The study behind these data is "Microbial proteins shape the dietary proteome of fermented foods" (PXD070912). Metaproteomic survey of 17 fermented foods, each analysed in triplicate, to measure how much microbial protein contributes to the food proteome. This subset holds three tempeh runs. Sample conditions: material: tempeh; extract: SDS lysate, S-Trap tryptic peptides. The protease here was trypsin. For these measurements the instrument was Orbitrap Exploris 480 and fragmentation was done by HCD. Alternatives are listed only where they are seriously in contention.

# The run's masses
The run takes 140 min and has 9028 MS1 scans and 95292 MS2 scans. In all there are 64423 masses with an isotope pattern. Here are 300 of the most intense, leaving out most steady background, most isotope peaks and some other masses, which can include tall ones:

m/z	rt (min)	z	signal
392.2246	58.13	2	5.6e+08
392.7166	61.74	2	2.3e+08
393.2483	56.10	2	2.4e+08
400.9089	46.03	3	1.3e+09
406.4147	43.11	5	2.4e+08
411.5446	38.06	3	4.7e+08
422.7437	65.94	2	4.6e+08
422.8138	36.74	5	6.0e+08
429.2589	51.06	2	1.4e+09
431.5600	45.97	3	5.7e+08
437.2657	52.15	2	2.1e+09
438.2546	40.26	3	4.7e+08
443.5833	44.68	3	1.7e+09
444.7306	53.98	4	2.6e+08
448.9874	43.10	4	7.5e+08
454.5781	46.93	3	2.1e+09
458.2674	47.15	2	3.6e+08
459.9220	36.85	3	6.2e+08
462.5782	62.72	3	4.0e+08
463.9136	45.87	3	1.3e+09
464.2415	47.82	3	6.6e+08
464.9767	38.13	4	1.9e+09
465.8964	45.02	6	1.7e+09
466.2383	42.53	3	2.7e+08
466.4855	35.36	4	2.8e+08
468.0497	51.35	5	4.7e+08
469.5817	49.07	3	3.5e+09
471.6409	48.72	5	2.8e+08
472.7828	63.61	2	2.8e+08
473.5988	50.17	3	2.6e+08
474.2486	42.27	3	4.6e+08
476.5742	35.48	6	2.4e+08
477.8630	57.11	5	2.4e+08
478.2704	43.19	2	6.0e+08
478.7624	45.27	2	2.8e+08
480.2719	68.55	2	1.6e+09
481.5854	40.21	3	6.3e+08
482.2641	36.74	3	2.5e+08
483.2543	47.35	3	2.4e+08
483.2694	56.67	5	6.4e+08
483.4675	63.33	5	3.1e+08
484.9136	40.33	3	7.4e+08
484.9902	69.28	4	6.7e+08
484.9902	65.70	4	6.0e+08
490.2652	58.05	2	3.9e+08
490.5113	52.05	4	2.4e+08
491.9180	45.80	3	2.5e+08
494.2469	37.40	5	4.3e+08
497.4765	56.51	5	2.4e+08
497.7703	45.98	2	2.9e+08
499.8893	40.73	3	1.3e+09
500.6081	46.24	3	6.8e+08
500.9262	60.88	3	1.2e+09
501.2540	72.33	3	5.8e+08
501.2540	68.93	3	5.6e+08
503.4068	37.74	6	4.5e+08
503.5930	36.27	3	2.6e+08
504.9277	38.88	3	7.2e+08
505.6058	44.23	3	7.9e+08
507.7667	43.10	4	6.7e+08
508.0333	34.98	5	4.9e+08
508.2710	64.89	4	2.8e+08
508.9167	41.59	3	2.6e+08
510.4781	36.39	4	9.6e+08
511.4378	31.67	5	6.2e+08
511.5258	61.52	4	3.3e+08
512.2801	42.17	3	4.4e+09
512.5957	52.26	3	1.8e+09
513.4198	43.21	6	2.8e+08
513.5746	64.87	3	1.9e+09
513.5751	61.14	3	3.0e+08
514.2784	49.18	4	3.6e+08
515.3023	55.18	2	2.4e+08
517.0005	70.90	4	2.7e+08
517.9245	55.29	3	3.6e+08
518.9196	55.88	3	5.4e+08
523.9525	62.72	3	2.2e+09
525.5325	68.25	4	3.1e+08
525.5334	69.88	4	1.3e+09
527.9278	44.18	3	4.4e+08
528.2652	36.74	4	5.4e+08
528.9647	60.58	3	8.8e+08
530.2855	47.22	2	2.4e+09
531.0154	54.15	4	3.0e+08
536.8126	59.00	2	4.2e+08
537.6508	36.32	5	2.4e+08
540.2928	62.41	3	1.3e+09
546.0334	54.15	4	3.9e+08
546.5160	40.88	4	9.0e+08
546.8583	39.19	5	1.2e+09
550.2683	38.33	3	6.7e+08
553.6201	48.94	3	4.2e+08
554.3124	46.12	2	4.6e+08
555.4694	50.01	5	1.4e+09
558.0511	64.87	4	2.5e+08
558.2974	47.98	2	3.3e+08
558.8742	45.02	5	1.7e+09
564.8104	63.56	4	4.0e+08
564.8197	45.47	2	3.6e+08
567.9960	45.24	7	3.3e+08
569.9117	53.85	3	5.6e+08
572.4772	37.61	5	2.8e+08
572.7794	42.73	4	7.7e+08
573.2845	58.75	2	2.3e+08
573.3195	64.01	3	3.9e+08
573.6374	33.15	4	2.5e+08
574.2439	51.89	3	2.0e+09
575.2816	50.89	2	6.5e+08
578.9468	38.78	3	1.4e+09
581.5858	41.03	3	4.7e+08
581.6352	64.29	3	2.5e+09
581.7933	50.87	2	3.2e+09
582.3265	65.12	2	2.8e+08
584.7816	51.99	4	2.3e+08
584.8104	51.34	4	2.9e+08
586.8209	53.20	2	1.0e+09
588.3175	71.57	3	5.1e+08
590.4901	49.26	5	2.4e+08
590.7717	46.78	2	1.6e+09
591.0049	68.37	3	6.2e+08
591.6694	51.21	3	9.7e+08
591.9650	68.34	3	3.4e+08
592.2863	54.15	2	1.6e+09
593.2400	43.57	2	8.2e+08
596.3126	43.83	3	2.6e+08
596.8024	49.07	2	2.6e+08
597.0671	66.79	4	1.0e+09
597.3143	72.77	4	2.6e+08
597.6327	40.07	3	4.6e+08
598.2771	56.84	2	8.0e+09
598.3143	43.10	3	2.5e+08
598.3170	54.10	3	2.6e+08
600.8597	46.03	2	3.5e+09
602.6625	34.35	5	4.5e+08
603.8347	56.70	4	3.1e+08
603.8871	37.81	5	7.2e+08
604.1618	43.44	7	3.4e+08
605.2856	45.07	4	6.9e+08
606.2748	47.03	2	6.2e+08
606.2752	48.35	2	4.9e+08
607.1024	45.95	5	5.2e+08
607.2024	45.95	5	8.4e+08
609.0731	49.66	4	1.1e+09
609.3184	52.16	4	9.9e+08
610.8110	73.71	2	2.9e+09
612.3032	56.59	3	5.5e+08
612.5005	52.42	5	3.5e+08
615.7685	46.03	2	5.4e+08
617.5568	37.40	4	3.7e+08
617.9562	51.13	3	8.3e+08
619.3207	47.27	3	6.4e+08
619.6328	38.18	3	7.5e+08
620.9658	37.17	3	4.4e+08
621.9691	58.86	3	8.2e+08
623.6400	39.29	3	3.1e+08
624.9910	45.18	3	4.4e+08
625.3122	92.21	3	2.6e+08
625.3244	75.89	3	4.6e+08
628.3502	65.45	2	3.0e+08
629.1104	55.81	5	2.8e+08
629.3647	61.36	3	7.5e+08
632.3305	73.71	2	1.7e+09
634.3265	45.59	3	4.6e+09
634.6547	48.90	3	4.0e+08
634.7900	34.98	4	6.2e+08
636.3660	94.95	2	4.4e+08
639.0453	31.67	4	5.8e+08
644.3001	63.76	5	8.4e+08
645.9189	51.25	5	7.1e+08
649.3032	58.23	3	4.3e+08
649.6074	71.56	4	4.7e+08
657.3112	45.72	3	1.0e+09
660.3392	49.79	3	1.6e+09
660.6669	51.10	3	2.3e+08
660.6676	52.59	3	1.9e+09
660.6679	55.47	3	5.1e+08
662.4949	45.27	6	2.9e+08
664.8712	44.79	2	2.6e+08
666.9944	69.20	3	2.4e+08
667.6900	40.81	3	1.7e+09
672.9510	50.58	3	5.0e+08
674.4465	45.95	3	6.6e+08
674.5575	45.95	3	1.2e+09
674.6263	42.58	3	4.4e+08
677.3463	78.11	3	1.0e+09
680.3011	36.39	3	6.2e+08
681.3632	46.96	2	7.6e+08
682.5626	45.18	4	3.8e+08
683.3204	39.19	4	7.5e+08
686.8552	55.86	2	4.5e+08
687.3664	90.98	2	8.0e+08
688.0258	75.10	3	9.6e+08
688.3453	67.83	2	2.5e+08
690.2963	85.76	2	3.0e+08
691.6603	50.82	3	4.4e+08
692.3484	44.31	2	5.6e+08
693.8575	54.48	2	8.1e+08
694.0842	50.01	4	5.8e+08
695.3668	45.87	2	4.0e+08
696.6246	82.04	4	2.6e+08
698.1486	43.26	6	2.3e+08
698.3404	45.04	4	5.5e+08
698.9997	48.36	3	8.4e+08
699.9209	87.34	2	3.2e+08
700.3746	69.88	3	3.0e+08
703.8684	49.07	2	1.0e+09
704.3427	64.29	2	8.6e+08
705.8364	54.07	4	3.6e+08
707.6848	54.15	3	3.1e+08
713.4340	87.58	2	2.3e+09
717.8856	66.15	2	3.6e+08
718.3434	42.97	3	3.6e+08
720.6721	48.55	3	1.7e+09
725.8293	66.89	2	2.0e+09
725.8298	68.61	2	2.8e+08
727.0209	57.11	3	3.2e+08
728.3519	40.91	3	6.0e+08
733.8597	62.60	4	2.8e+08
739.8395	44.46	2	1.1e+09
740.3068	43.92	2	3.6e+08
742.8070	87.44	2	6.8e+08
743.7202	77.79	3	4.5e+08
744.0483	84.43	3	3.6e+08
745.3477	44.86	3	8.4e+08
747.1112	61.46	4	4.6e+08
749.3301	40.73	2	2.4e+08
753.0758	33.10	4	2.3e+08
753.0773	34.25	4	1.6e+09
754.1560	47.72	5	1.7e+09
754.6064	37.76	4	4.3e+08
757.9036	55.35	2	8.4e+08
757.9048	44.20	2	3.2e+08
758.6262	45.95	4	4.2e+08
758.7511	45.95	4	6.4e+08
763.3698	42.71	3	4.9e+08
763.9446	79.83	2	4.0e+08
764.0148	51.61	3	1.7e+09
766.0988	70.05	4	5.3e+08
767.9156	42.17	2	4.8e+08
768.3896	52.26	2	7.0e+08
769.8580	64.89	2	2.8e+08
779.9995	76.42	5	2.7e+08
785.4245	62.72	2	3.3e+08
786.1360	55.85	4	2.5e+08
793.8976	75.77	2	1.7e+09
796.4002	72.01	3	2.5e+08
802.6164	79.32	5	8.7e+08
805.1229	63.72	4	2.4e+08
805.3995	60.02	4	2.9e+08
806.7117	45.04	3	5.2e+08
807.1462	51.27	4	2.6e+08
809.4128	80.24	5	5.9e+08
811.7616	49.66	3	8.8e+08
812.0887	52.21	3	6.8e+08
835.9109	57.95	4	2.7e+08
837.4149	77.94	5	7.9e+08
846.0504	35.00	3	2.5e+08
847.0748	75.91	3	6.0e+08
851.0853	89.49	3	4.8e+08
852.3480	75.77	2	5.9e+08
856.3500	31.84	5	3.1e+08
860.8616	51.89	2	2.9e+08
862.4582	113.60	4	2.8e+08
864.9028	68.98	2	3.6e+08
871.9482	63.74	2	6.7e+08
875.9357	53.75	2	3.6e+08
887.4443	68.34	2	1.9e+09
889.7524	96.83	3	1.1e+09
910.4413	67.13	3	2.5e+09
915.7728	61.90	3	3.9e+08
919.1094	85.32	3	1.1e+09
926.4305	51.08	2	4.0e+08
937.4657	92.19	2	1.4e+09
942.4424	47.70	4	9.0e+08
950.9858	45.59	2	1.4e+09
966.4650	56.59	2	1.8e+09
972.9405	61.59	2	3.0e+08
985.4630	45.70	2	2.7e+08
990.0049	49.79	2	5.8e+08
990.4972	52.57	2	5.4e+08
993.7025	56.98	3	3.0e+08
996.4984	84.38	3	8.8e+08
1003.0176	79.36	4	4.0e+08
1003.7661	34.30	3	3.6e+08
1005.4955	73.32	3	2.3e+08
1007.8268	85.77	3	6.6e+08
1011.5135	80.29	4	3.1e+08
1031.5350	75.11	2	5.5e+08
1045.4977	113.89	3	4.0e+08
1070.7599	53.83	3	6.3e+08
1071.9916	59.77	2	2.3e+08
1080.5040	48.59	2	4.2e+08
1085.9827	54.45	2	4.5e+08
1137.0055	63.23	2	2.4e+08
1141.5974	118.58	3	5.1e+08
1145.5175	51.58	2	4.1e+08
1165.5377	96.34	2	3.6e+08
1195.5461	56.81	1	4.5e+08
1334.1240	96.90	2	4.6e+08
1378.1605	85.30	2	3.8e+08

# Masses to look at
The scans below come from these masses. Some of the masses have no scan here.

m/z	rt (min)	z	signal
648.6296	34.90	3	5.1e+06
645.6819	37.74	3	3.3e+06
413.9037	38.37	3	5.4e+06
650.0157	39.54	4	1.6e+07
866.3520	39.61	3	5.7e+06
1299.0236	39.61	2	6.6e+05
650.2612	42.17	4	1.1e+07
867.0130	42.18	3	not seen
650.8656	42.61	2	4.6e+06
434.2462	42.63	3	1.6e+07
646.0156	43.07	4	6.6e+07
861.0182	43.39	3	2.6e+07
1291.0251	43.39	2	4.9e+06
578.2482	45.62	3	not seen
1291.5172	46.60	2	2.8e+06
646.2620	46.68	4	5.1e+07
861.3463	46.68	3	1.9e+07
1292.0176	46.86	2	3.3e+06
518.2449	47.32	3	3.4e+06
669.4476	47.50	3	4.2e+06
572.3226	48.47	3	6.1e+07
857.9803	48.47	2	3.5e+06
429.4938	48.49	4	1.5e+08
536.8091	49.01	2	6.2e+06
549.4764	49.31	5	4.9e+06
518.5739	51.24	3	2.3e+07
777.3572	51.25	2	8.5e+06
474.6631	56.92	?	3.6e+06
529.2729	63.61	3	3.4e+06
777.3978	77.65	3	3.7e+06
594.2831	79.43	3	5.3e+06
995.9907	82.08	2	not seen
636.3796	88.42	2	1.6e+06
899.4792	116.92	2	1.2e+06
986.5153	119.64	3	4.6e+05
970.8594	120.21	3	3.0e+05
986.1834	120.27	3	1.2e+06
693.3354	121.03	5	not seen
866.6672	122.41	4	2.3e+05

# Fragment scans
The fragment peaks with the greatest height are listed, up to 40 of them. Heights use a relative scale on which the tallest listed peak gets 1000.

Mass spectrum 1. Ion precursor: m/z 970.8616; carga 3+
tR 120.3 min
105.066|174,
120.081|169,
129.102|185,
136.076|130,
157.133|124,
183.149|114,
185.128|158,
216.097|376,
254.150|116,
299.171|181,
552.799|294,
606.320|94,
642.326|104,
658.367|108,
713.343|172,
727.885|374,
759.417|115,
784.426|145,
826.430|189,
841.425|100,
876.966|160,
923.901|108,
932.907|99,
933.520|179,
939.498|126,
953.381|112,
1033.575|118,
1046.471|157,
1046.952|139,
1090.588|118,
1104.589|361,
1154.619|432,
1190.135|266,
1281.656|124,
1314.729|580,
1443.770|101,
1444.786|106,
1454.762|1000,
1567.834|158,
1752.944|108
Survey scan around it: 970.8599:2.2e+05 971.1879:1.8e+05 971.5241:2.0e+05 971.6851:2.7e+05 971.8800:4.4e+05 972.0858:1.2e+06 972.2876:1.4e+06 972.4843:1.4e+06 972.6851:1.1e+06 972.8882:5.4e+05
Interpretation: M(+15.99)IGTLAGANSLLNALPEEVIQHTFNLK [probable, 90%]
Ion assignments: F immonium (120.081), y1-H2O (129.102), LA-CO internal (157.133), LA internal (185.128), b3-CH4SO (254.150), LNA internal (299.171), y10-NH3(2+) (606.320), b7-H2O (642.326), y12(2+) (727.885), y6 (759.417), y13(2+) (784.426), y15(2+) (876.966), y18(2+) (1033.575), y19(2+) (1090.588), y21(2+) (1154.619), y22(2+) (1190.135), y12 (1454.762), y13 (1567.834)

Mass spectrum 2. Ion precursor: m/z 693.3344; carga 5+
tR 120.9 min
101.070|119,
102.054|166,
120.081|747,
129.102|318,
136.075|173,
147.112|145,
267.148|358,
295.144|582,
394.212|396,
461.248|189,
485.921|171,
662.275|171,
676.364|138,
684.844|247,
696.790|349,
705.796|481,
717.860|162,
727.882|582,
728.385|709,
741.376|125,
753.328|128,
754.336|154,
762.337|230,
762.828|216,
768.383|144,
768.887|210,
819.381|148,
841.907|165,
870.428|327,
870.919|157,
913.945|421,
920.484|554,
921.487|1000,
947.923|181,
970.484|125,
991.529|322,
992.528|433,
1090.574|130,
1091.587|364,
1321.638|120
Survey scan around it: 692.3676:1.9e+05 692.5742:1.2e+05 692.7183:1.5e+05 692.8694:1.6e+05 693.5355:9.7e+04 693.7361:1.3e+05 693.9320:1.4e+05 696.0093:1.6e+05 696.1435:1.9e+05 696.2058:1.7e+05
Interpretation: GKHQQEEENEGGSILSGFTLEFLEHAFSVDK [probable, 90%]
Ion assignments: Q immonium (101.070), E immonium (102.054), F immonium (120.081), y1-H2O (129.102), y1 (147.112), b12(2+) (662.275), b13-H2O(2+) (696.790), b13(2+) (705.796), y12(2+) (717.860), b14-H2O(2+) (753.328), b14(2+) (762.337), y13(2+) (768.383), y13(2+) M+1 (768.887), b7-H2O (819.381), y14(2+) (841.907), y15(2+) (870.428), y16(2+) (913.945), y17(2+) (970.484), y11 (1321.638)

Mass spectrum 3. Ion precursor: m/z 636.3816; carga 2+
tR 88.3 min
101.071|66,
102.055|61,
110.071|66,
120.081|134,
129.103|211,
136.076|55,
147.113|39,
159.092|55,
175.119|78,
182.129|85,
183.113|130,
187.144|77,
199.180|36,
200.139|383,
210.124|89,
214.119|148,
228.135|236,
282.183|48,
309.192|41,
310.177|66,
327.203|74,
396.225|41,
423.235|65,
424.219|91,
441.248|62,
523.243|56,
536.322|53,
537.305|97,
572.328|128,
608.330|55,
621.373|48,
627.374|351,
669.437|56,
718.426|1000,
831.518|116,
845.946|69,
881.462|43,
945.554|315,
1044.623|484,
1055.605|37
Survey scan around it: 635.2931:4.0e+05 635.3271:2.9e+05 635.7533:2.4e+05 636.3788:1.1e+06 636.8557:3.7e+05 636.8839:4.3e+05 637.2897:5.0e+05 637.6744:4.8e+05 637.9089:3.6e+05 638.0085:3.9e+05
Interpretation: QVVNIPSFLVR [secure, 99%]
Ion assignments: a1 (101.071), F immonium (120.081), y1 (175.119), a2 (200.139), b2-H2O (210.124), VN internal (214.119), b2 (228.135), b3-H2O (309.192), b3-NH3 (310.177), b3 (327.203), b4-H2O (423.235), b4-NH3 (424.219), b4 (441.248), b5-H2O (536.322), b5-NH3 (537.305), y5 (621.373), prec-H2O(2+) (627.374), y6 (718.426), y7 (831.518), y8 (945.554), y9 (1044.623)

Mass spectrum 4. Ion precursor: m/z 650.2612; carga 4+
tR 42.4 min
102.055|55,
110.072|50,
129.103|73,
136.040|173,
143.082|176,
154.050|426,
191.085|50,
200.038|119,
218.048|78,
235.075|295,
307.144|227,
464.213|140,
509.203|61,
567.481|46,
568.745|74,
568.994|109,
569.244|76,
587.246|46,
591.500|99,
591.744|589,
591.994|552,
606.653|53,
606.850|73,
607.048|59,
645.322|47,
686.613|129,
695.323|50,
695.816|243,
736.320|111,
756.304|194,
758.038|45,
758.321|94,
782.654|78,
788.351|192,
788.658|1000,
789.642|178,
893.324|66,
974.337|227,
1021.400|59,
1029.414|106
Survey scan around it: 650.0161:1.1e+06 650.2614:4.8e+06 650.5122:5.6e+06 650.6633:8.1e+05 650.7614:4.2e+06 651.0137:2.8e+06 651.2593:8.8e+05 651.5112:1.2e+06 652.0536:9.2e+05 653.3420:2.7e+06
Interpretation: SM(+15.99)PPQC(+57.02)SC(+57.02)EDIRLN(+0.98)SC(+57.02)HSDC(+57.02)K [favoured, 80%]
Ion assignments: E immonium (102.055), H immonium (110.072), y1-H2O (129.103), b2 (235.075), y2 (307.144), y11(3+) (464.213), y4 (509.203), y18(4+) (567.481), y19(4+) (591.744), y19(4+) M+1 (591.994), y11(2+) (695.816), y18(3+) (756.304), y19(3+) (788.658), y7 (893.324), y16(2+) (1021.400)

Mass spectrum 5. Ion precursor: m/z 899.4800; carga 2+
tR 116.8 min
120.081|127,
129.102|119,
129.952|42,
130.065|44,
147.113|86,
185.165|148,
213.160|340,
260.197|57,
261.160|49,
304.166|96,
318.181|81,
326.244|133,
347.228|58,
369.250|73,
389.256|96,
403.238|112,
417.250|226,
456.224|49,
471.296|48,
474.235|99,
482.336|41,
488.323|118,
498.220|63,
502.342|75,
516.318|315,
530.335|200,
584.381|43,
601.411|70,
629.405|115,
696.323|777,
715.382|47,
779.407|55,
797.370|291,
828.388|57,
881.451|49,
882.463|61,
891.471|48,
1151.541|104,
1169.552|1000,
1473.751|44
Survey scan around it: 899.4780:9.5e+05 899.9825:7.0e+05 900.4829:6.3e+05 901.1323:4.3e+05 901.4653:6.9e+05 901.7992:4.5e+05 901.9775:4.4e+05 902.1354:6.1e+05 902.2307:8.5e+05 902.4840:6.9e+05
Interpretation: VIIFGVPGAFTPTC(+47.98)SLK [probable, 90%]
Ion assignments: F immonium (120.081), y1-H2O (129.102), y1 (147.113), a2 (185.165), b2 (213.160), y2 (260.197), IF internal (261.160), FGV internal (304.166), IFG internal (318.181), b3 (326.244), y3 (347.228), IFGV internal (417.250), PGAFT internal (474.235), y4 (498.220), a5 (502.342), b5 (530.335), a6 (601.411), b6 (629.405), y6 (696.323), y7 (797.370), y11-H2O (1151.541), y11 (1169.552)

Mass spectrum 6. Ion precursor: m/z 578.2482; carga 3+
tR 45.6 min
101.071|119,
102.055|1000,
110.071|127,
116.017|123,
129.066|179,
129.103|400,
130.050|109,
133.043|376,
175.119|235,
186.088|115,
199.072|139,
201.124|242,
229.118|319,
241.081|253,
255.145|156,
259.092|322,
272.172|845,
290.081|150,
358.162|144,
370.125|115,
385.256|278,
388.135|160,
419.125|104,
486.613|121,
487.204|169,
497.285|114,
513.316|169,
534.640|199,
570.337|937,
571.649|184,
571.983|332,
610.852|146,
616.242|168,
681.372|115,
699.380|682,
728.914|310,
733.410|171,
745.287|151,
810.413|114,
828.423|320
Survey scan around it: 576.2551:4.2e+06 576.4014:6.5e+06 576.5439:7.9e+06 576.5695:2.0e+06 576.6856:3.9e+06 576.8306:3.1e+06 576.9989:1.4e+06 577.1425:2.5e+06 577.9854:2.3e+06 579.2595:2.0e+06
Interpretation: VEEEEEC(+57.02)EEGQIPR [secure, 99%]
Ion assignments: Q immonium (101.071), E immonium (102.055), C(cam) immonium (133.043), y1 (175.119), GQ internal (186.088), a2 (201.124), b2 (229.118), EE-H2O internal (241.081), y2-NH3 (255.145), EE internal (259.092), y2 (272.172), EC(+57.02) internal (290.081), b3 (358.162), EEE-H2O internal (370.125), y3 (385.256), EEE internal (388.135), EEC(+57.02) internal (419.125), b4 (487.204), y4 (513.316), y5 (570.337), b5 (616.242), y6-H2O (681.372), y6 (699.380), b6 (745.287), y7-H2O (810.413), y7 (828.423)

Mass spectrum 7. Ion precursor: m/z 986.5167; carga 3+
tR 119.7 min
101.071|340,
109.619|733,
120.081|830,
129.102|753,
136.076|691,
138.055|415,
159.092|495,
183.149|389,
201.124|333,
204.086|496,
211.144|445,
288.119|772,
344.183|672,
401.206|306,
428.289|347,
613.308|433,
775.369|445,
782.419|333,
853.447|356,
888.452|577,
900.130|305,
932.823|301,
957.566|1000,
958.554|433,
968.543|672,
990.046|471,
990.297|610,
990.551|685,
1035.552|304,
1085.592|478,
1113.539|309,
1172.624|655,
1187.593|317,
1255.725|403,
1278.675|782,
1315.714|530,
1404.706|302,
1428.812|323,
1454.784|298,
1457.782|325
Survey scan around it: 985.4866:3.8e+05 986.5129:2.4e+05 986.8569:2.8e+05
Interpretation: AFGDALEAIPMALAEN(+0.98)SGLQPIETLSAVK [uncertain, 50%]
Ion assignments: Q immonium (101.071), F immonium (120.081), y1-H2O (129.102), IET internal (344.183), PMALAE internal (613.308), b8 (775.369), b9 (888.452), y9 (957.566), y20(2+) (1035.552), b12 (1187.593), y12 (1255.725), y14 (1457.782)

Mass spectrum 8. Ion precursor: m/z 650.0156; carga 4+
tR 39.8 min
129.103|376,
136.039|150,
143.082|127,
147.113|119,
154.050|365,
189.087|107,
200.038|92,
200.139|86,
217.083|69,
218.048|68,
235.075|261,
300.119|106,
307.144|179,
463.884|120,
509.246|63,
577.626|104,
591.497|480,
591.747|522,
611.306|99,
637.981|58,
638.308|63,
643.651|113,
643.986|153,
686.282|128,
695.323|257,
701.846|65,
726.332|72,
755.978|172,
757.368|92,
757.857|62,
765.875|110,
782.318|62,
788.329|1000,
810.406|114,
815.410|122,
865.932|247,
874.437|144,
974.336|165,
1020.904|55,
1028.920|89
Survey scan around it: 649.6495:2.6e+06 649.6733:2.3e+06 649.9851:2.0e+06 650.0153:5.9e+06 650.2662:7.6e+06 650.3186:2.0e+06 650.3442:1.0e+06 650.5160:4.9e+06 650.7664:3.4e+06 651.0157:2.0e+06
Interpretation: SM(+15.99)PPQC(+57.02)SC(+57.02)EDIRLNSC(+57.02)HSDC(+57.02)K [probable, 90%]
Ion assignments: y1-H2O (129.103), y1 (147.113), b2 (235.075), y2 (307.144), y11(3+) (463.884), y19(4+) (591.497), y19(4+) M+1 (591.747), y11(2+) (695.323), y18(3+) (755.978), y19(3+) (788.329), y16(2+) (1020.904)

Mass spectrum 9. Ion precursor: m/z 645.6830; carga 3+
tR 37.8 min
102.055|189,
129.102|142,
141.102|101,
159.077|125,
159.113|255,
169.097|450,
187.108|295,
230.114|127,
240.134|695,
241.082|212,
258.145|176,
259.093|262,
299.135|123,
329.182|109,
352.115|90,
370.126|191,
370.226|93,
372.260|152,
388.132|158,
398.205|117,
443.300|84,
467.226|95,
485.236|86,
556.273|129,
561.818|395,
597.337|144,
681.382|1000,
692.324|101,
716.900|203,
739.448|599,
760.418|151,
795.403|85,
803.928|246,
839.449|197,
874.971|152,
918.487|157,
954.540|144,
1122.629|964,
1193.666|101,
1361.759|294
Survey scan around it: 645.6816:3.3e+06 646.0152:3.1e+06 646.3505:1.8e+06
Interpretation: VSAASSAPAAPASQPAQAPKK [secure, 99%]
Ion assignments: y1-H2O (129.102), SA internal (159.077), a2 (159.113), b2-H2O (169.097), b2 (187.108), SAA internal (230.114), b3-H2O (240.134), b3 (258.145), b4 (329.182), y7(2+) (370.226), y3 (372.260), b5-H2O (398.205), y4 (443.300), b6-H2O (485.236), b7-H2O (556.273), y11(2+) (561.818), y12(2+) (597.337), y14(2+) (681.382), y15(2+) (716.900), y7 (739.448), y16(2+) (760.418), b10-H2O (795.403), y17(2+) (803.928), y18(2+) (839.449), y19(2+) (874.971), y20(2+) (918.487), y9 (954.540), y11 (1122.629), y12 (1193.666), y14 (1361.759)

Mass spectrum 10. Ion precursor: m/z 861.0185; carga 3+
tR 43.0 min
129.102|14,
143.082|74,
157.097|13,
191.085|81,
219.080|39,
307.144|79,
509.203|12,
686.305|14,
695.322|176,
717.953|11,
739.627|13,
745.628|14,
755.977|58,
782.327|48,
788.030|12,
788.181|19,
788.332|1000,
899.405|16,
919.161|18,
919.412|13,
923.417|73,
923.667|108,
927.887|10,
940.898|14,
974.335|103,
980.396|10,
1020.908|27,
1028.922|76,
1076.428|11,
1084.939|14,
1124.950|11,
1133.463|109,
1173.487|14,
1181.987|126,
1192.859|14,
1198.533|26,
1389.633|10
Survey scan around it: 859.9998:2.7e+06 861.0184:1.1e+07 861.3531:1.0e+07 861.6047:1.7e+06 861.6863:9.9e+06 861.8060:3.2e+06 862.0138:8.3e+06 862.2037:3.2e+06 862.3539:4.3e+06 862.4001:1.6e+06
Against scan 8, this peptide measures about 16.00 Da lighter. The peaks in common include scan 8's y2, y11(2+), y16(2+), y18(3+) and y19(3+). Shifted by that mass: scan 8's b2 to 219.080.
Interpretation: SMPPQC(+57.02)SC(+57.02)EDIRLNSC(+57.02)HSDC(+57.02)K [probable, 90%]
Ion assignments: y1-H2O (129.102), a2 (191.085), b2 (219.080), y2 (307.144), y4 (509.203), y11(2+) (695.322), y18(3+) (755.977), y19(3+) (788.332), y15(2+) (940.898), y16(2+) (1020.908), y17-NH3(2+) (1076.428), y17(2+) (1084.939), y18-NH3(2+) (1124.950), y18(2+) (1133.463), y19-NH3(2+) (1173.487), y19(2+) (1181.987), y11 (1389.633)

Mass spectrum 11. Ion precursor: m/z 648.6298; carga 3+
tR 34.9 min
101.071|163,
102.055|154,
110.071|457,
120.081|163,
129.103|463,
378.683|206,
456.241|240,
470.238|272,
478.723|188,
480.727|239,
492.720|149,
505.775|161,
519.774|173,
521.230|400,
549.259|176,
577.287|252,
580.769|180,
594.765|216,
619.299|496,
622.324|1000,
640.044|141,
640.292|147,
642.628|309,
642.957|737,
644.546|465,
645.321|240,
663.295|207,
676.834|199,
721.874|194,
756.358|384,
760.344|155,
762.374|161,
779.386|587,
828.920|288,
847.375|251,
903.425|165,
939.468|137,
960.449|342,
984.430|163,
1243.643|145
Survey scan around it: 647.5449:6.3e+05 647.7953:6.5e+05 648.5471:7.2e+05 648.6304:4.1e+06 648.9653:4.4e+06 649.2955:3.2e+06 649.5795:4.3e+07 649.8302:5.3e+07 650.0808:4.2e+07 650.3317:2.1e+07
Interpretation: KEADEM(+15.99)ADVRDYQTEK [uncertain, 40%]
Ion assignments: Q immonium (101.071), E immonium (102.055), y1-H2O (129.103), y7(2+) (470.238), y8(2+) (519.774), y9(2+) (577.287), prec-H2O(3+) (642.628), prec-NH3(3+) (642.957), y7 (939.468)

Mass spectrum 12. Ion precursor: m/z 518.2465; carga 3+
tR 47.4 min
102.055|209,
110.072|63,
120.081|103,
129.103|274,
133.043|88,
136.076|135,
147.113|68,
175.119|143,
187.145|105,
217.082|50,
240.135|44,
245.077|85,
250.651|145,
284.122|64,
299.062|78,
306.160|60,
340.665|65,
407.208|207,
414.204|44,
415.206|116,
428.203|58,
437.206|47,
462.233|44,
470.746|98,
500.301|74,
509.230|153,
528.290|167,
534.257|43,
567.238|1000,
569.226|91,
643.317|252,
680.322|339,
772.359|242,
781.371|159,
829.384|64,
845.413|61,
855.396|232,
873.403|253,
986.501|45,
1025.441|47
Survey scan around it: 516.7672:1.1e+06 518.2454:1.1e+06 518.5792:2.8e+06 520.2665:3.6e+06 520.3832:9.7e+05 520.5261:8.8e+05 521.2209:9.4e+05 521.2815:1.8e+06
Interpretation: SRNGIDETIC(+57.02)TMR [secure, 99%]
Ion assignments: E immonium (102.055), C(cam) immonium (133.043), y1 (175.119), DE-CO internal (217.082), DE internal (245.077), y4(2+) (284.122), y2 (306.160), y5(2+) (340.665), y3 (407.208), b4 (415.206), b8-H2O(2+) (428.203), b8(2+) (437.206), b5 (528.290), y4 (567.238), b6 (643.317), y5 (680.322), b7 (772.359), y6 (781.371), a8 (845.413), b8-H2O (855.396), b8 (873.403), b9 (986.501), y8 (1025.441)

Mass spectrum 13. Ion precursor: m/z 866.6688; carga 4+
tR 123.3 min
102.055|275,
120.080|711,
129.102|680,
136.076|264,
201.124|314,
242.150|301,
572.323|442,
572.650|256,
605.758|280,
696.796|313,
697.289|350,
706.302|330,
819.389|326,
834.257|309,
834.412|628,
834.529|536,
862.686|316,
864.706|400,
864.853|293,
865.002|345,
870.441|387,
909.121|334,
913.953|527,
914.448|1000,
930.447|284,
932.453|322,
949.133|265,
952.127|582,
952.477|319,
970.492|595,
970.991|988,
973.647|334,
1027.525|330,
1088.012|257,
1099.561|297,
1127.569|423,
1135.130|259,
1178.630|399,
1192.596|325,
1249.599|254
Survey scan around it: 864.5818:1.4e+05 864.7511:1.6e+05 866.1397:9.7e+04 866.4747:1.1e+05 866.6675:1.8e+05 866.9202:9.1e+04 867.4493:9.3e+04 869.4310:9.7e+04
Interpretation: GKHQQEEEN(+0.98)EGGSILSGFTLEFLEHAFSVDK [outside chance, 35%]; alternatively GKHQQ(+0.98)EEENEGGSILSGFTLEFLEHAFSVDK [outside chance, 20%]; alternatively GKHQ(+0.98)QEEENEGGSILSGFTLEFLEHAFSVDK [outside chance, 15%]; alternatively GKHQQEEENEGGSILSGFTLEFLEHAFSVDK via the M+1 peak [outside chance, 10%]
Ion assignments under the best match: E immonium (102.055), F immonium (120.080), y1-H2O (129.102), b10(2+) (605.758), b13-H2O(2+) (697.289), b13(2+) (706.302), b15(2+) (819.389), y15(2+) (870.441), y16(2+) (913.953), y8-H2O (914.448), y8 (932.453), y17(2+) (970.492), y17(2+) M+1 (970.991), y9-H2O (1027.525), y21(2+) (1127.569), y10 (1192.596), y23(2+) (1249.599)

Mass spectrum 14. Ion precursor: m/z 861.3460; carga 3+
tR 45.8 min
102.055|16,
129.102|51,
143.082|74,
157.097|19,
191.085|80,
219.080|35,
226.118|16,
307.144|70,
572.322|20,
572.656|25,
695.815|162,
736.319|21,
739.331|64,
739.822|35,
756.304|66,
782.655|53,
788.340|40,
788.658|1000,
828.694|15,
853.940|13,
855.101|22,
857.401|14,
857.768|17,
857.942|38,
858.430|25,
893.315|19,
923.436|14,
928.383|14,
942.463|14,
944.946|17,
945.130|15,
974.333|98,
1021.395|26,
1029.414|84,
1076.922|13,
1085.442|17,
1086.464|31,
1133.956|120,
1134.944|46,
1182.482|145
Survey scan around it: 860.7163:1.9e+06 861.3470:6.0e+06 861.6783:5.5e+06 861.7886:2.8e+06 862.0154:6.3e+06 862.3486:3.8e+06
Interpretation: SMPPQC(+57.02)SC(+57.02)EDIRLN(+0.98)SC(+57.02)HSDC(+57.02)K [uncertain, 40%]
Ion assignments: E immonium (102.055), y1-H2O (129.102), a2 (191.085), b2 (219.080), y2 (307.144), y11(2+) (695.815), y18(3+) (756.304), y19(3+) (788.658), y7 (893.315), y16(2+) (1021.395), y17-NH3(2+) (1076.922), y18(2+) (1133.956), y19(2+) (1182.482)

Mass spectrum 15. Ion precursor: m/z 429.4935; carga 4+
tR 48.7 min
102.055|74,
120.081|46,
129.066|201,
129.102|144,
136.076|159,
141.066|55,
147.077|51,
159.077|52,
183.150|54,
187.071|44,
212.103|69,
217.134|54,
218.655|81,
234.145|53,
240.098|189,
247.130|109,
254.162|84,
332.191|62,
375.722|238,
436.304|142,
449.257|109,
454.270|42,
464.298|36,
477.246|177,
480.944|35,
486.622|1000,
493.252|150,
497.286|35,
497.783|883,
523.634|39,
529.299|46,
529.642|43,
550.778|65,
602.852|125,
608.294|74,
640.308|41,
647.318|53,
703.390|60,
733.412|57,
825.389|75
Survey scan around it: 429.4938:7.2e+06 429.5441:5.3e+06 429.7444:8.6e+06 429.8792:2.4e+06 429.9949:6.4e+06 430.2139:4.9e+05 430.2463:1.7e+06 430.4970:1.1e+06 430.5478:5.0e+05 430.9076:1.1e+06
Interpretation: EQPRPIPFPRPQPR [secure, 99%]
Ion assignments: a1 (102.055), F immonium (120.081), b2-H2O (240.098), b4-H2O(2+) (247.130), y2-H2O (254.162), y8(3+) (332.191), y6(2+) (375.722), y7(2+) (449.257), y11(3+) (454.270), PRPI internal (464.298), y12(3+) (486.622), b4-H2O (493.252), y4 (497.286), y8(2+) (497.783), y10(2+) (602.852), b6-H2O (703.390), y6-NH3 (733.412)

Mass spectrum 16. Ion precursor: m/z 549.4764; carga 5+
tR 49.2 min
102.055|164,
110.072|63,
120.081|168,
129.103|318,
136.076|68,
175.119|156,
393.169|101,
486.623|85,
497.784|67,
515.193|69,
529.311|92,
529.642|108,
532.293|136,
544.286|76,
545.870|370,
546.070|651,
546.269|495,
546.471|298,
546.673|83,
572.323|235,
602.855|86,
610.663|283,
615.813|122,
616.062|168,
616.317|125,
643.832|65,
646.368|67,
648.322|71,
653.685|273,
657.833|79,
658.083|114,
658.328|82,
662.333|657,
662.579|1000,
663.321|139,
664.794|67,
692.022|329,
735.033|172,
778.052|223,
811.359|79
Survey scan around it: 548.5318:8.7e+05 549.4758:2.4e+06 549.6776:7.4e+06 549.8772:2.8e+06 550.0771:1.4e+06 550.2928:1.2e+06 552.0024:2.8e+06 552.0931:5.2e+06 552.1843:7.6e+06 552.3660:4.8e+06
Relative to scan 15, this peptide measures about 1028.40 Da heavier. Recurring here: scan 15's y8(2+), y10(2+) and y12(3+).
Interpretation: PGEKEEDEDEQPRPIPFPRPQPR [secure, 99%]
Ion assignments: E immonium (102.055), F immonium (120.081), y1 (175.119), b7(2+) (393.169), y12(3+) (486.623), y8(2+) (497.784), y13(3+) (529.311), y13(3+) M+1 (529.642), prec-H2O(5+) (545.870), prec-NH3(5+) (546.070), prec-NH3(5+) M+1 (546.269), prec-NH3(5+) M+2 (546.471), prec-NH3(5+) M+3 (546.673), y14(3+) (572.323), y10(2+) (602.855), y15(3+) (610.663), y16(3+) (653.685), y17(3+) (692.022), y18(3+) (735.033), y19(3+) (778.052)

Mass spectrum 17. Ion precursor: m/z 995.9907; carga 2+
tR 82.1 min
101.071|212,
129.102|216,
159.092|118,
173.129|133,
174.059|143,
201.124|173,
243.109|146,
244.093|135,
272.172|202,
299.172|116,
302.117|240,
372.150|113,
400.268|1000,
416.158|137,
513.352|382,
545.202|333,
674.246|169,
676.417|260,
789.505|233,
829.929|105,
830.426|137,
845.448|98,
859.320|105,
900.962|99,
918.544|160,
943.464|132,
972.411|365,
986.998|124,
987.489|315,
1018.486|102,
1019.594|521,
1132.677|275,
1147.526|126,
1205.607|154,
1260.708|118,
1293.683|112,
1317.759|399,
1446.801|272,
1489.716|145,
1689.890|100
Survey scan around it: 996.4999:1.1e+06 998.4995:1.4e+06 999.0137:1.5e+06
Interpretation: (+42.01)-MQNEEGQITELYIPRK [probable, 90%]
Ion assignments: Q immonium (101.071), y1-H2O (129.102), b1 (174.059), QN internal (243.109), NE internal (244.093), GQI internal (299.172), b2 (302.117), QNE internal (372.150), y3 (400.268), b3 (416.158), y4 (513.352), b4 (545.202), b5 (674.246), y5 (676.417), y6 (789.505), y14(2+) (845.448), b7 (859.320), y15-NH3(2+) (900.962), y7 (918.544), b8 (972.411), prec-H2O(2+) (986.998), prec-NH3(2+) (987.489), y8 (1019.594), y9 (1132.677), y11 (1317.759), y12 (1446.801), y14 (1689.890)

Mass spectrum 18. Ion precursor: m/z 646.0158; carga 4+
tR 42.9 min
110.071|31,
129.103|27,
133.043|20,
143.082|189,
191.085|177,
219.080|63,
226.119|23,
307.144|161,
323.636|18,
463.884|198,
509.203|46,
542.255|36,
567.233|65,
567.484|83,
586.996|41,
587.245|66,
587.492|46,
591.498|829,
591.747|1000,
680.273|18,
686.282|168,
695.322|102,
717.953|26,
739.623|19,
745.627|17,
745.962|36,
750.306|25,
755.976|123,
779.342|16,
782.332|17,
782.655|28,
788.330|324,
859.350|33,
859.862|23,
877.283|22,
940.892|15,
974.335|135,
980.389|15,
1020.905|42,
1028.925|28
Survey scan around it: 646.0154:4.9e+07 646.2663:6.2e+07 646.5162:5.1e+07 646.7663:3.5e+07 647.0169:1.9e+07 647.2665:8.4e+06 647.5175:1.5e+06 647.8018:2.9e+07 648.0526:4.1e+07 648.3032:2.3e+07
The same neutral mass as scan 10, in a different charge state and at about the same time. Shared peaks include scan 10's b2, y2, y4, y11(2+), y15(2+), y16(2+), y18(3+) and y19(3+).
Interpretation: SMPPQC(+57.02)SC(+57.02)EDIRLNSC(+57.02)HSDC(+57.02)K [probable, 90%]
Ion assignments: H immonium (110.071), y1-H2O (129.103), C(cam) immonium (133.043), a2 (191.085), b2 (219.080), y2 (307.144), y5(2+) (323.636), y11(3+) (463.884), y4 (509.203), y18(4+) (567.233), y18(4+) M+1 (567.484), y19(4+) (591.498), y19(4+) M+1 (591.747), y11(2+) (695.322), y18(3+) (755.976), y19(3+) (788.330), y15(2+) (940.892), y16(2+) (1020.905)

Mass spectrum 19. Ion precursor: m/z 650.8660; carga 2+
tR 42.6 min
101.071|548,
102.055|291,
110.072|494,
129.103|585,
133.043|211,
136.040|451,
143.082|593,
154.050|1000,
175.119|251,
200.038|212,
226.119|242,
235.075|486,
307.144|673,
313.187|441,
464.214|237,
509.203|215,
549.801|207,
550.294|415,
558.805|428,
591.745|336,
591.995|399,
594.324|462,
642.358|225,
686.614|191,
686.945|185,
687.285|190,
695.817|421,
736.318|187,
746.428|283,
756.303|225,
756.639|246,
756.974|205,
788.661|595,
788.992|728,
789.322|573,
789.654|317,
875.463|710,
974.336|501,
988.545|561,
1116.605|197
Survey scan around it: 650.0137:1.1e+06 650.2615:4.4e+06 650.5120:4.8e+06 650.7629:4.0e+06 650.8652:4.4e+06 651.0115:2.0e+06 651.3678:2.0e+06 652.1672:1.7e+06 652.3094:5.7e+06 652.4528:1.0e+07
Interpretation: LAQIENKLSER [secure, 99%]
Ion assignments: Q immonium (101.071), E immonium (102.055), y1 (175.119), b3 (313.187), y9-H2O(2+) (549.801), y9-NH3(2+) (550.294), y9(2+) (558.805), y10(2+) (594.324), prec-NH3(2+) (642.358), y7 (875.463), y8 (988.545), y9 (1116.605)

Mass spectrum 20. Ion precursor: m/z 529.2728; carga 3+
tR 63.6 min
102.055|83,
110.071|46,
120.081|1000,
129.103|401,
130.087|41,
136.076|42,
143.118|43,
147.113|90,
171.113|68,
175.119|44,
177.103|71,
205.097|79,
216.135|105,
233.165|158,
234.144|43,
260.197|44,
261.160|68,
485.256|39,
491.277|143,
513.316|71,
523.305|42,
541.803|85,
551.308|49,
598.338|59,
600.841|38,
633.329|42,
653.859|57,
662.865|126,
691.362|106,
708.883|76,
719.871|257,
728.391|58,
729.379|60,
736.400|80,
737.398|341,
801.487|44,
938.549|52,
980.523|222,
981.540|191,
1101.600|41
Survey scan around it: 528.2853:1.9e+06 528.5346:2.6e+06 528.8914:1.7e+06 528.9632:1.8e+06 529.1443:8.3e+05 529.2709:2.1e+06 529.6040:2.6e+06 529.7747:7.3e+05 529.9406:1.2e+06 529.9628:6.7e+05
Interpretation: FGGESKPQFNIFSK [probable, 90%]
Ion assignments: E immonium (102.055), F immonium (120.081), y1-H2O (129.103), y1-NH3 (130.087), y1 (147.113), a2 (177.103), b2 (205.097), y2-H2O (216.135), IF-CO internal (233.165), y2 (234.144), IF internal (261.160), y12(2+) (691.362), y13(2+) (719.871), y6-H2O (737.398), y8 (980.523)

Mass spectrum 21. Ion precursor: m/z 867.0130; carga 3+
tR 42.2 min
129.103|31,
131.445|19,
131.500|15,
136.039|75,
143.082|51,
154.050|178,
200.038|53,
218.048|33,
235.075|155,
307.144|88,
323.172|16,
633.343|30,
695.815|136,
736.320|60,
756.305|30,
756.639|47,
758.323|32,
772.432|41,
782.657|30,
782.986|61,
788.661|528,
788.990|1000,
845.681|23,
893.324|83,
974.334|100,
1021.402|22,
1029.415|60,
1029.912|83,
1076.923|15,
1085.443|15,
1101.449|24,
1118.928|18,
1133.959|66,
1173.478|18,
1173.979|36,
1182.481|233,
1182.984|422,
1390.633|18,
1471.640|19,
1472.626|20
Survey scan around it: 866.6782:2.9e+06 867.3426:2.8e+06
Interpretation: SM(+15.99)PPQC(+57.02)SC(+57.02)EDIRLN(+0.98)SC(+57.02)HSDC(+57.02)K via the M+1 peak [probable, 85%]
Ion assignments: y1-H2O (129.103), b2 (235.075), y2 (307.144), PPQ internal (323.172), y11(2+) (695.815), y18(3+) (756.305), y18(3+) M+1 (756.639), y19(3+) (788.661), y19(3+) M+1 (788.990), y7 (893.324), y16(2+) (1021.402), y17-NH3(2+) (1076.923), y17(2+) (1085.443), y18(2+) (1133.959), y19-H2O(2+) (1173.478), y19-NH3(2+) (1173.979), y19(2+) (1182.481), y19(2+) M+1 (1182.984), y11 (1390.633)

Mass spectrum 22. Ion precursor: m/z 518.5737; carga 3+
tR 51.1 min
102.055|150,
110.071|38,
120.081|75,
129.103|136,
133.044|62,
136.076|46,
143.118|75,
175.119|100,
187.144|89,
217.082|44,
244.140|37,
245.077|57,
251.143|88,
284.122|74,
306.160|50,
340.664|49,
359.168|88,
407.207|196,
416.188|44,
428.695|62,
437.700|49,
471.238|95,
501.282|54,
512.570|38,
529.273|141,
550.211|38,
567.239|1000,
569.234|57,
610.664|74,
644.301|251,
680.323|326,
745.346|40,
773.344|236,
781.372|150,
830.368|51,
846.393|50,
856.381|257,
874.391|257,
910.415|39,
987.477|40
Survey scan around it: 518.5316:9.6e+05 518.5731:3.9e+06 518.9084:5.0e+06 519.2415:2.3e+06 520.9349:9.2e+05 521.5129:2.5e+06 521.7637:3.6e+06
Relative to scan 12, the neutral mass is about 0.98 Da heavier. Recurring here: that scan's y1, y2, y3, y4, y4(2+), y5, y5(2+) and y6. Moved by the same mass: scan 12's b4 to 416.188, b5 to 529.273, b6 to 644.301, b7 to 773.344, b8 to 874.391.
Interpretation: SRN(+0.98)GIDETIC(+57.02)TMR [secure, 99%]
Ion assignments: E immonium (102.055), C(cam) immonium (133.044), y1 (175.119), DE-CO internal (217.082), b2 (244.140), DE internal (245.077), y4(2+) (284.122), y2 (306.160), y5(2+) (340.664), b3 (359.168), y3 (407.207), b4 (416.188), b8-H2O(2+) (428.695), b8(2+) (437.700), a5 (501.282), prec-H2O(3+) (512.570), b5 (529.273), y4-NH3 (550.211), y4 (567.239), b6 (644.301), y5 (680.323), a7 (745.346), b7 (773.344), y6 (781.372), a8 (846.393), b8-H2O (856.381), b8 (874.391), y7 (910.415), b9 (987.477)

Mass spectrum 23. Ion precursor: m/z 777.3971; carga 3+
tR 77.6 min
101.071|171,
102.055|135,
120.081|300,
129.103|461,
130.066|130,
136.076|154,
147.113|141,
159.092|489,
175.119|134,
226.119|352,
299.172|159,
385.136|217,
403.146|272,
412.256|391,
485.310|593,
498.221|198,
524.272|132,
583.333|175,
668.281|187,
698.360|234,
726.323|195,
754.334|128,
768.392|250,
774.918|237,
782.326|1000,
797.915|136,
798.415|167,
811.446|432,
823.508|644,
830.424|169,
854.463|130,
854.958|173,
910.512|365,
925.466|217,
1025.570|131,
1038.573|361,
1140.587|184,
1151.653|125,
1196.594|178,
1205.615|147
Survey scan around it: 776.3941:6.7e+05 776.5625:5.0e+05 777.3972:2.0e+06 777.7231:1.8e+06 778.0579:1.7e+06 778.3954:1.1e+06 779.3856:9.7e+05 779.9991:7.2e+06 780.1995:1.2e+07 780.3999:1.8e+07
Interpretation: (+42.01)-MQTHQNPPTLDSDPQLPQIK [probable, 90%]
Ion assignments: Q immonium (101.071), y1-H2O (129.103), y1 (147.113), y7(2+) (412.256), y4 (485.310), PPTLD internal (524.272), b5 (668.281), b13(2+) (754.334), y14(2+) (774.918), b6 (782.326), y7 (823.508), y9 (1025.570), y10 (1140.587)

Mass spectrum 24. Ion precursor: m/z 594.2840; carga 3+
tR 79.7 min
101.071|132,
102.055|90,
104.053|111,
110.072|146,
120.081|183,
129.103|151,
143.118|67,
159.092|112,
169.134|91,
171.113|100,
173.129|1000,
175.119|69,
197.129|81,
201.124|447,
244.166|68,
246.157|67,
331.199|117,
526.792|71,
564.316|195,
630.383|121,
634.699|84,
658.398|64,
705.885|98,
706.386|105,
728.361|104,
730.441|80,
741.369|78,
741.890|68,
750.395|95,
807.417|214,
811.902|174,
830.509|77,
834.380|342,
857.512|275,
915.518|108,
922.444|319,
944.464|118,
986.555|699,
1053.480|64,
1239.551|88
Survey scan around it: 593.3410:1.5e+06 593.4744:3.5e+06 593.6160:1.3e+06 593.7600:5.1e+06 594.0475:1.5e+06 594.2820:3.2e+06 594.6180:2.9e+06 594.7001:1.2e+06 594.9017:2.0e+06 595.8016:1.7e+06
Interpretation: IGENKDAMDWWFRL [uncertain, 40%]
Ion assignments: E immonium (102.055), M immonium (104.053), F immonium (120.081), a2 (143.118), W immonium (159.092), b2 (171.113), b7 (728.361), y5 (807.417), y13(2+) (834.380), y6 (922.444), y7 (1053.480), y9 (1239.551)

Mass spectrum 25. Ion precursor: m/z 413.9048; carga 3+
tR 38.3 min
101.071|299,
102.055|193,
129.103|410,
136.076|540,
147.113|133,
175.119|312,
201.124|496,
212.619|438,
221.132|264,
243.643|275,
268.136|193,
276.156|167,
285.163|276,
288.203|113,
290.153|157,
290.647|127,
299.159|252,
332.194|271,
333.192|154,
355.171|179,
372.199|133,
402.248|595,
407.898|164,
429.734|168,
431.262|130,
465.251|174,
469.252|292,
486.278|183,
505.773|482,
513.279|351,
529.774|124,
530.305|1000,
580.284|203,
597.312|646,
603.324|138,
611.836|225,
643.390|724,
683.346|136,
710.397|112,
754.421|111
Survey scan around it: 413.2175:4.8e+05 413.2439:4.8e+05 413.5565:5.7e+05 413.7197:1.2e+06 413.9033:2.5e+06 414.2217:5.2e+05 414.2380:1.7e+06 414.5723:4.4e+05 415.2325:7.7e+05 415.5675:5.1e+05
Interpretation: QRSPQLQNLR [secure, 99%]
Ion assignments: a1 (101.071), y1 (175.119), y2 (288.203), b5-H2O(2+) (290.153), b5-NH3(2+) (290.647), b5(2+) (299.159), b3-NH3 (355.171), b3 (372.199), y3 (402.248), prec-H2O(3+) (407.898), b4 (469.252), y4-NH3 (513.279), y4 (530.305), b5-NH3 (580.284), b5 (597.312), y5 (643.390), b6 (710.397), y6-NH3 (754.421)

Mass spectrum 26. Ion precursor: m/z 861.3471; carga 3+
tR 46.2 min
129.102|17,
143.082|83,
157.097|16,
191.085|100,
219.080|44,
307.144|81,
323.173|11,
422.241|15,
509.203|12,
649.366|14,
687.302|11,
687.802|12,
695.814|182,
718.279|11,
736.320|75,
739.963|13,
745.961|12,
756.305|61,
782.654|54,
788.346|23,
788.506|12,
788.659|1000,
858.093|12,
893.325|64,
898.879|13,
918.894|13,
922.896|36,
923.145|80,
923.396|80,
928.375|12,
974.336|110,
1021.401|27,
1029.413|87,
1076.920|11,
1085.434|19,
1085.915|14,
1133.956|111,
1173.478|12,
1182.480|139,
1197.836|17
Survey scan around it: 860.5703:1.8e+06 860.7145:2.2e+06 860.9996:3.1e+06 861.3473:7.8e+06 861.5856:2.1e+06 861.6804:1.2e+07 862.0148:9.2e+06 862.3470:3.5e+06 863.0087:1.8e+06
Against scan 18, the neutral mass is about 0.99 Da heavier. Recurring here: scan 18's b2, y2 and y4. Moved by the same mass, divided by the ion's charge: that scan's y11(2+) to 695.814, y16(2+) to 1021.401, y18(3+) to 756.305, y19(3+) to 788.659.
Interpretation: SMPPQC(+57.02)SC(+57.02)EDIRLN(+0.98)SC(+57.02)HSDC(+57.02)K [probable, 85%]
Ion assignments: y1-H2O (129.102), a2 (191.085), b2 (219.080), y2 (307.144), PPQ internal (323.173), y4 (509.203), y11-NH3(2+) (687.302), y11-NH3(2+) M+1 (687.802), y11(2+) (695.814), y18(3+) (756.305), y19(3+) (788.659), y7 (893.325), y16(2+) (1021.401), y17-NH3(2+) (1076.920), y17(2+) (1085.434), y18(2+) (1133.956), y19-H2O(2+) (1173.478), y19(2+) (1182.480)

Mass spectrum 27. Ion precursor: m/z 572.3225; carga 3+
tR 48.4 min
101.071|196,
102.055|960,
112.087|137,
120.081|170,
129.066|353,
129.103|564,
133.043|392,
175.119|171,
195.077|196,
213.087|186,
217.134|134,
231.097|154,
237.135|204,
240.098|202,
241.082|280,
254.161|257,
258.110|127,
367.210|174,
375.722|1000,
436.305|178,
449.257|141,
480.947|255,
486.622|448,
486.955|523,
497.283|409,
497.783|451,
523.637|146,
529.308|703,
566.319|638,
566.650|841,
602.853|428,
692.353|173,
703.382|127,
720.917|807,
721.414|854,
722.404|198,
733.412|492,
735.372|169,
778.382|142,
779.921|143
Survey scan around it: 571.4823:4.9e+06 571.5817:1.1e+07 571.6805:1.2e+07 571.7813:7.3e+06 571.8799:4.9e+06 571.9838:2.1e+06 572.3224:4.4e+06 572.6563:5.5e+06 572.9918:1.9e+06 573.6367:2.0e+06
Same neutral mass as scan 15, at another charge and at about the same time. The peaks in common include that scan's y4, y6(2+), y7(2+), y8(2+), y10(2+) and y12(3+).
Interpretation: EQPRPIPFPRPQPR [secure, 99%]
Ion assignments: Q immonium (101.071), a1 (102.055), R-NH3 immonium (112.087), F immonium (120.081), y1 (175.119), b2-H2O (240.098), b2-NH3 (241.082), y2-H2O (254.161), b2 (258.110), y6-NH3(2+) (367.210), y6(2+) (375.722), y7(2+) (449.257), y12(3+) (486.622), y12(3+) M+1 (486.955), y4 (497.283), y8(2+) (497.783), y13(3+) (529.308), prec-H2O(3+) (566.319), prec-NH3(3+) (566.650), y10(2+) (602.853), y12-NH3(2+) (720.917), y12-NH3(2+) M+1 (721.414), b12(2+) (722.404), y6-NH3 (733.412)

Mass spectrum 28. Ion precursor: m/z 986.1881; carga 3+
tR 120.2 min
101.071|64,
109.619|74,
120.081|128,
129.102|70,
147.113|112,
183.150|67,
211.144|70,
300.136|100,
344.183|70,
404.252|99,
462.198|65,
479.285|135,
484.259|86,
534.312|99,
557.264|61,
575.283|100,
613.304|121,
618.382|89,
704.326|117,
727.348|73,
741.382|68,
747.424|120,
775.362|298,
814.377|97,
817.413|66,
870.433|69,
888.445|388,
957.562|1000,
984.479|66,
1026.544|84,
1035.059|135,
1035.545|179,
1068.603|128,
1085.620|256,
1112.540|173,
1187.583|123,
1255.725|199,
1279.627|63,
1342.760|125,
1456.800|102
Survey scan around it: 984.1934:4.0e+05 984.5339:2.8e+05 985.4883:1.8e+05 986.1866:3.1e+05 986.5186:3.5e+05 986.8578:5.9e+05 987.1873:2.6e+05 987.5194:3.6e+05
Interpretation: AFGDALEAIPMALAENSGLQPIETLSAVK [secure, 99%]
Ion assignments: Q immonium (101.071), F immonium (120.081), y1-H2O (129.102), y1 (147.113), IP-CO internal (183.150), IP internal (211.144), PMA internal (300.136), IET internal (344.183), y4 (404.252), b5 (462.198), y9(2+) (479.285), PMALA internal (484.259), y10-H2O(2+) (534.312), b6 (575.283), PMALAE internal (613.304), y6 (618.382), b7 (704.326), y7 (747.424), b8 (775.362), b9-H2O (870.433), b9 (888.445), y9 (957.562), y20-NH3(2+) (1026.544), y20(2+) (1035.059), y10-NH3 (1068.603), y10 (1085.620), b12 (1187.583), y12 (1255.725), y13 (1342.760), y14 (1456.800)

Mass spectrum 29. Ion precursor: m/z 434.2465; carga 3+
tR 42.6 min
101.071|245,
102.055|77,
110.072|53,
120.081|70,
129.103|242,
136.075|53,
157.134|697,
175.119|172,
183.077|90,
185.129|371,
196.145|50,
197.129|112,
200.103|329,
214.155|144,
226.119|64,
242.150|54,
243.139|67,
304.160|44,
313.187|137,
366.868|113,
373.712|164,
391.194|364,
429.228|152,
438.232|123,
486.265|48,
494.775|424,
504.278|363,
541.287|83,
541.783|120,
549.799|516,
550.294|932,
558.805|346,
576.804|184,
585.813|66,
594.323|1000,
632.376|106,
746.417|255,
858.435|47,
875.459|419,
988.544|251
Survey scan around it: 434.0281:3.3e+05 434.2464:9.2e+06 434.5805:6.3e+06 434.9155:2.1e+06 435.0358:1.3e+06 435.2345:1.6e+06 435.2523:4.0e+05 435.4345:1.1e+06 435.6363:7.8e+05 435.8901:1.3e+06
Same neutral mass as scan 19, in a different charge state and at about the same time. Shared peaks include scan 19's b3, y1, y7, y8, y9(2+) and y10(2+).
Interpretation: LAQIENKLSER [secure, 99%]
Ion assignments: Q immonium (101.071), E immonium (102.055), a2 (157.134), y1 (175.119), b2 (185.129), AQ internal (200.103), QI-CO internal (214.155), QI internal (242.150), y2 (304.160), b3 (313.187), y6(2+) (373.712), y3 (391.194), y7-H2O(2+) (429.228), y7(2+) (438.232), y4-H2O (486.265), y8(2+) (494.775), y4 (504.278), y9-H2O(2+) (549.799), y9-NH3(2+) (550.294), y9(2+) (558.805), y10-NH3(2+) (585.813), y10(2+) (594.323), y5 (632.376), y6 (746.417), y7-NH3 (858.435), y7 (875.459), y8 (988.544)

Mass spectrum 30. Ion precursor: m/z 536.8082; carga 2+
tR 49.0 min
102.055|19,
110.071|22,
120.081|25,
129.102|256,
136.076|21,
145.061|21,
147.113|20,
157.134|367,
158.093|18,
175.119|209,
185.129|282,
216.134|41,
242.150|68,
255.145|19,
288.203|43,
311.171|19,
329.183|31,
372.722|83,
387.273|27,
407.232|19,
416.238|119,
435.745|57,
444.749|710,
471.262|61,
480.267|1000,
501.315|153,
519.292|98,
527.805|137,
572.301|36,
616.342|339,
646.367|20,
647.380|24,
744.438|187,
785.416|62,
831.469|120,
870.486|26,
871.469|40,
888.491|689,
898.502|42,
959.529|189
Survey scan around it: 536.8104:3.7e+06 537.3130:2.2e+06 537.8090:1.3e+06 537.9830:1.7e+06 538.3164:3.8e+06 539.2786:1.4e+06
Interpretation: LAGSKDNVIR [secure, 99%]
Ion assignments: GS internal (145.061), a2 (157.134), y1-NH3 (158.093), y1 (175.119), b2 (185.129), SK internal (216.134), b3 (242.150), y2 (288.203), b4-H2O (311.171), b4 (329.183), y6(2+) (372.722), y3 (387.273), y7-H2O(2+) (407.232), y7(2+) (416.238), y8-H2O(2+) (435.745), y8(2+) (444.749), y9-H2O(2+) (471.262), y9(2+) (480.267), y4 (501.315), prec-H2O(2+) (527.805), b6 (572.301), y5 (616.342), y6 (744.438), b8 (785.416), y7 (831.469), y8-H2O (870.486), y8-NH3 (871.469), y8 (888.491), b9 (898.502), y9 (959.529)

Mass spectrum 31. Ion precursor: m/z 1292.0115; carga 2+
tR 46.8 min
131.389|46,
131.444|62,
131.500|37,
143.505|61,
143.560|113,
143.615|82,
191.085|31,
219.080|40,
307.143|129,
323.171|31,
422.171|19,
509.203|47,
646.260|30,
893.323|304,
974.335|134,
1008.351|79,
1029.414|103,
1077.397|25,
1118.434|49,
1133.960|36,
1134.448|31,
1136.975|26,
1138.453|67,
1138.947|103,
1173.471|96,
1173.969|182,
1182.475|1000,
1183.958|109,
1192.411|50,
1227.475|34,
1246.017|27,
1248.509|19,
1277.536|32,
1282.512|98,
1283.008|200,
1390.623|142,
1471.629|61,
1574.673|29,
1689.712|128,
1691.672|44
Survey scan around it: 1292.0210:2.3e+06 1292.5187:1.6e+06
Interpretation: SMPPQC(+57.02)SC(+57.02)EDIRLN(+0.98)SC(+57.02)HSDC(+57.02)K via the M+1 peak [probable, 90%]
Ion assignments: a2 (191.085), b2 (219.080), y2 (307.143), PPQ internal (323.171), y3 (422.171), y4 (509.203), y5 (646.260), y7 (893.323), y8 (1008.351), y18(2+) (1133.960), b19(2+) (1138.453), b19(2+) M+1 (1138.947), y19-H2O(2+) (1173.471), y19-NH3(2+) (1173.969), y19(2+) (1182.475), b10 (1192.411), y10 (1277.536), prec-H2O(2+) (1282.512), prec-NH3(2+) (1283.008), y11 (1390.623), b13 (1574.673), b14 (1689.712)

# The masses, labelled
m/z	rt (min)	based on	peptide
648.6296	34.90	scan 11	KEADEM(+15.99)ADVRDYQTEK (only a guess)
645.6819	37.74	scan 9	VSAASSAPAAPASQPAQAPKK
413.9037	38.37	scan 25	QRSPQLQNLR
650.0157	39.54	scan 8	SM(+15.99)PPQC(+57.02)SC(+57.02)EDIRLNSC(+57.02)HSDC(+57.02)K
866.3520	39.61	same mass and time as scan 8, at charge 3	SM(+15.99)PPQC(+57.02)SC(+57.02)EDIRLNSC(+57.02)HSDC(+57.02)K
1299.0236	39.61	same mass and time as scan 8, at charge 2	SM(+15.99)PPQC(+57.02)SC(+57.02)EDIRLNSC(+57.02)HSDC(+57.02)K
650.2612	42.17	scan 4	SM(+15.99)PPQC(+57.02)SC(+57.02)EDIRLN(+0.98)SC(+57.02)HSDC(+57.02)K (uncertain)
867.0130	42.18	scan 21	SM(+15.99)PPQC(+57.02)SC(+57.02)EDIRLN(+0.98)SC(+57.02)HSDC(+57.02)K via the M+1 peak
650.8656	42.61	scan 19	LAQIENKLSER
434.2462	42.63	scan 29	LAQIENKLSER
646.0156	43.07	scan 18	SMPPQC(+57.02)SC(+57.02)EDIRLNSC(+57.02)HSDC(+57.02)K
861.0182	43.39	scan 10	SMPPQC(+57.02)SC(+57.02)EDIRLNSC(+57.02)HSDC(+57.02)K
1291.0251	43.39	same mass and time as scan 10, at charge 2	SMPPQC(+57.02)SC(+57.02)EDIRLNSC(+57.02)HSDC(+57.02)K
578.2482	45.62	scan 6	VEEEEEC(+57.02)EEGQIPR
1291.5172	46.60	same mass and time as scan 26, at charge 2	SMPPQC(+57.02)SC(+57.02)EDIRLN(+0.98)SC(+57.02)HSDC(+57.02)K
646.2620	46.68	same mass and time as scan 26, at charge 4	SMPPQC(+57.02)SC(+57.02)EDIRLN(+0.98)SC(+57.02)HSDC(+57.02)K
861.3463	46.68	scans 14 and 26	SMPPQC(+57.02)SC(+57.02)EDIRLN(+0.98)SC(+57.02)HSDC(+57.02)K
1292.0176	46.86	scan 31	SMPPQC(+57.02)SC(+57.02)EDIRLN(+0.98)SC(+57.02)HSDC(+57.02)K via the M+1 peak
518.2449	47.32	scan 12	SRNGIDETIC(+57.02)TMR
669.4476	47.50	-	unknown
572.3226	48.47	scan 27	EQPRPIPFPRPQPR
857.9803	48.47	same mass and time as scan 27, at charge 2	EQPRPIPFPRPQPR
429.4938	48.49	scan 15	EQPRPIPFPRPQPR
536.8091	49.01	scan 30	LAGSKDNVIR
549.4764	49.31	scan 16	PGEKEEDEDEQPRPIPFPRPQPR
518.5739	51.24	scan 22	SRN(+0.98)GIDETIC(+57.02)TMR
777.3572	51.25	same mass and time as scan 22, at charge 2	SRN(+0.98)GIDETIC(+57.02)TMR
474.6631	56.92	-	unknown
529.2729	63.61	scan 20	FGGESKPQFNIFSK
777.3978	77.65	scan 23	(+42.01)-MQTHQNPPTLDSDPQLPQIK
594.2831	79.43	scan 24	IGENKDAMDWWFRL (only a guess)
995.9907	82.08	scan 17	(+42.01)-MQNEEGQITELYIPRK
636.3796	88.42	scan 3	QVVNIPSFLVR
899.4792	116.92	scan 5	VIIFGVPGAFTPTC(+47.98)SLK
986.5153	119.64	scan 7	AFGDALEAIPMALAEN(+0.98)SGLQPIETLSAVK (uncertain)
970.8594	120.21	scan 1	M(+15.99)IGTLAGANSLLNALPEEVIQHTFNLK
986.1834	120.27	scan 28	AFGDALEAIPMALAENSGLQPIETLSAVK
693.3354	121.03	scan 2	GKHQQEEENEGGSILSGFTLEFLEHAFSVDK
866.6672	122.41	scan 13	GKHQQEEEN(+0.98)EGGSILSGFTLEFLEHAFSVDK (modification uncertain)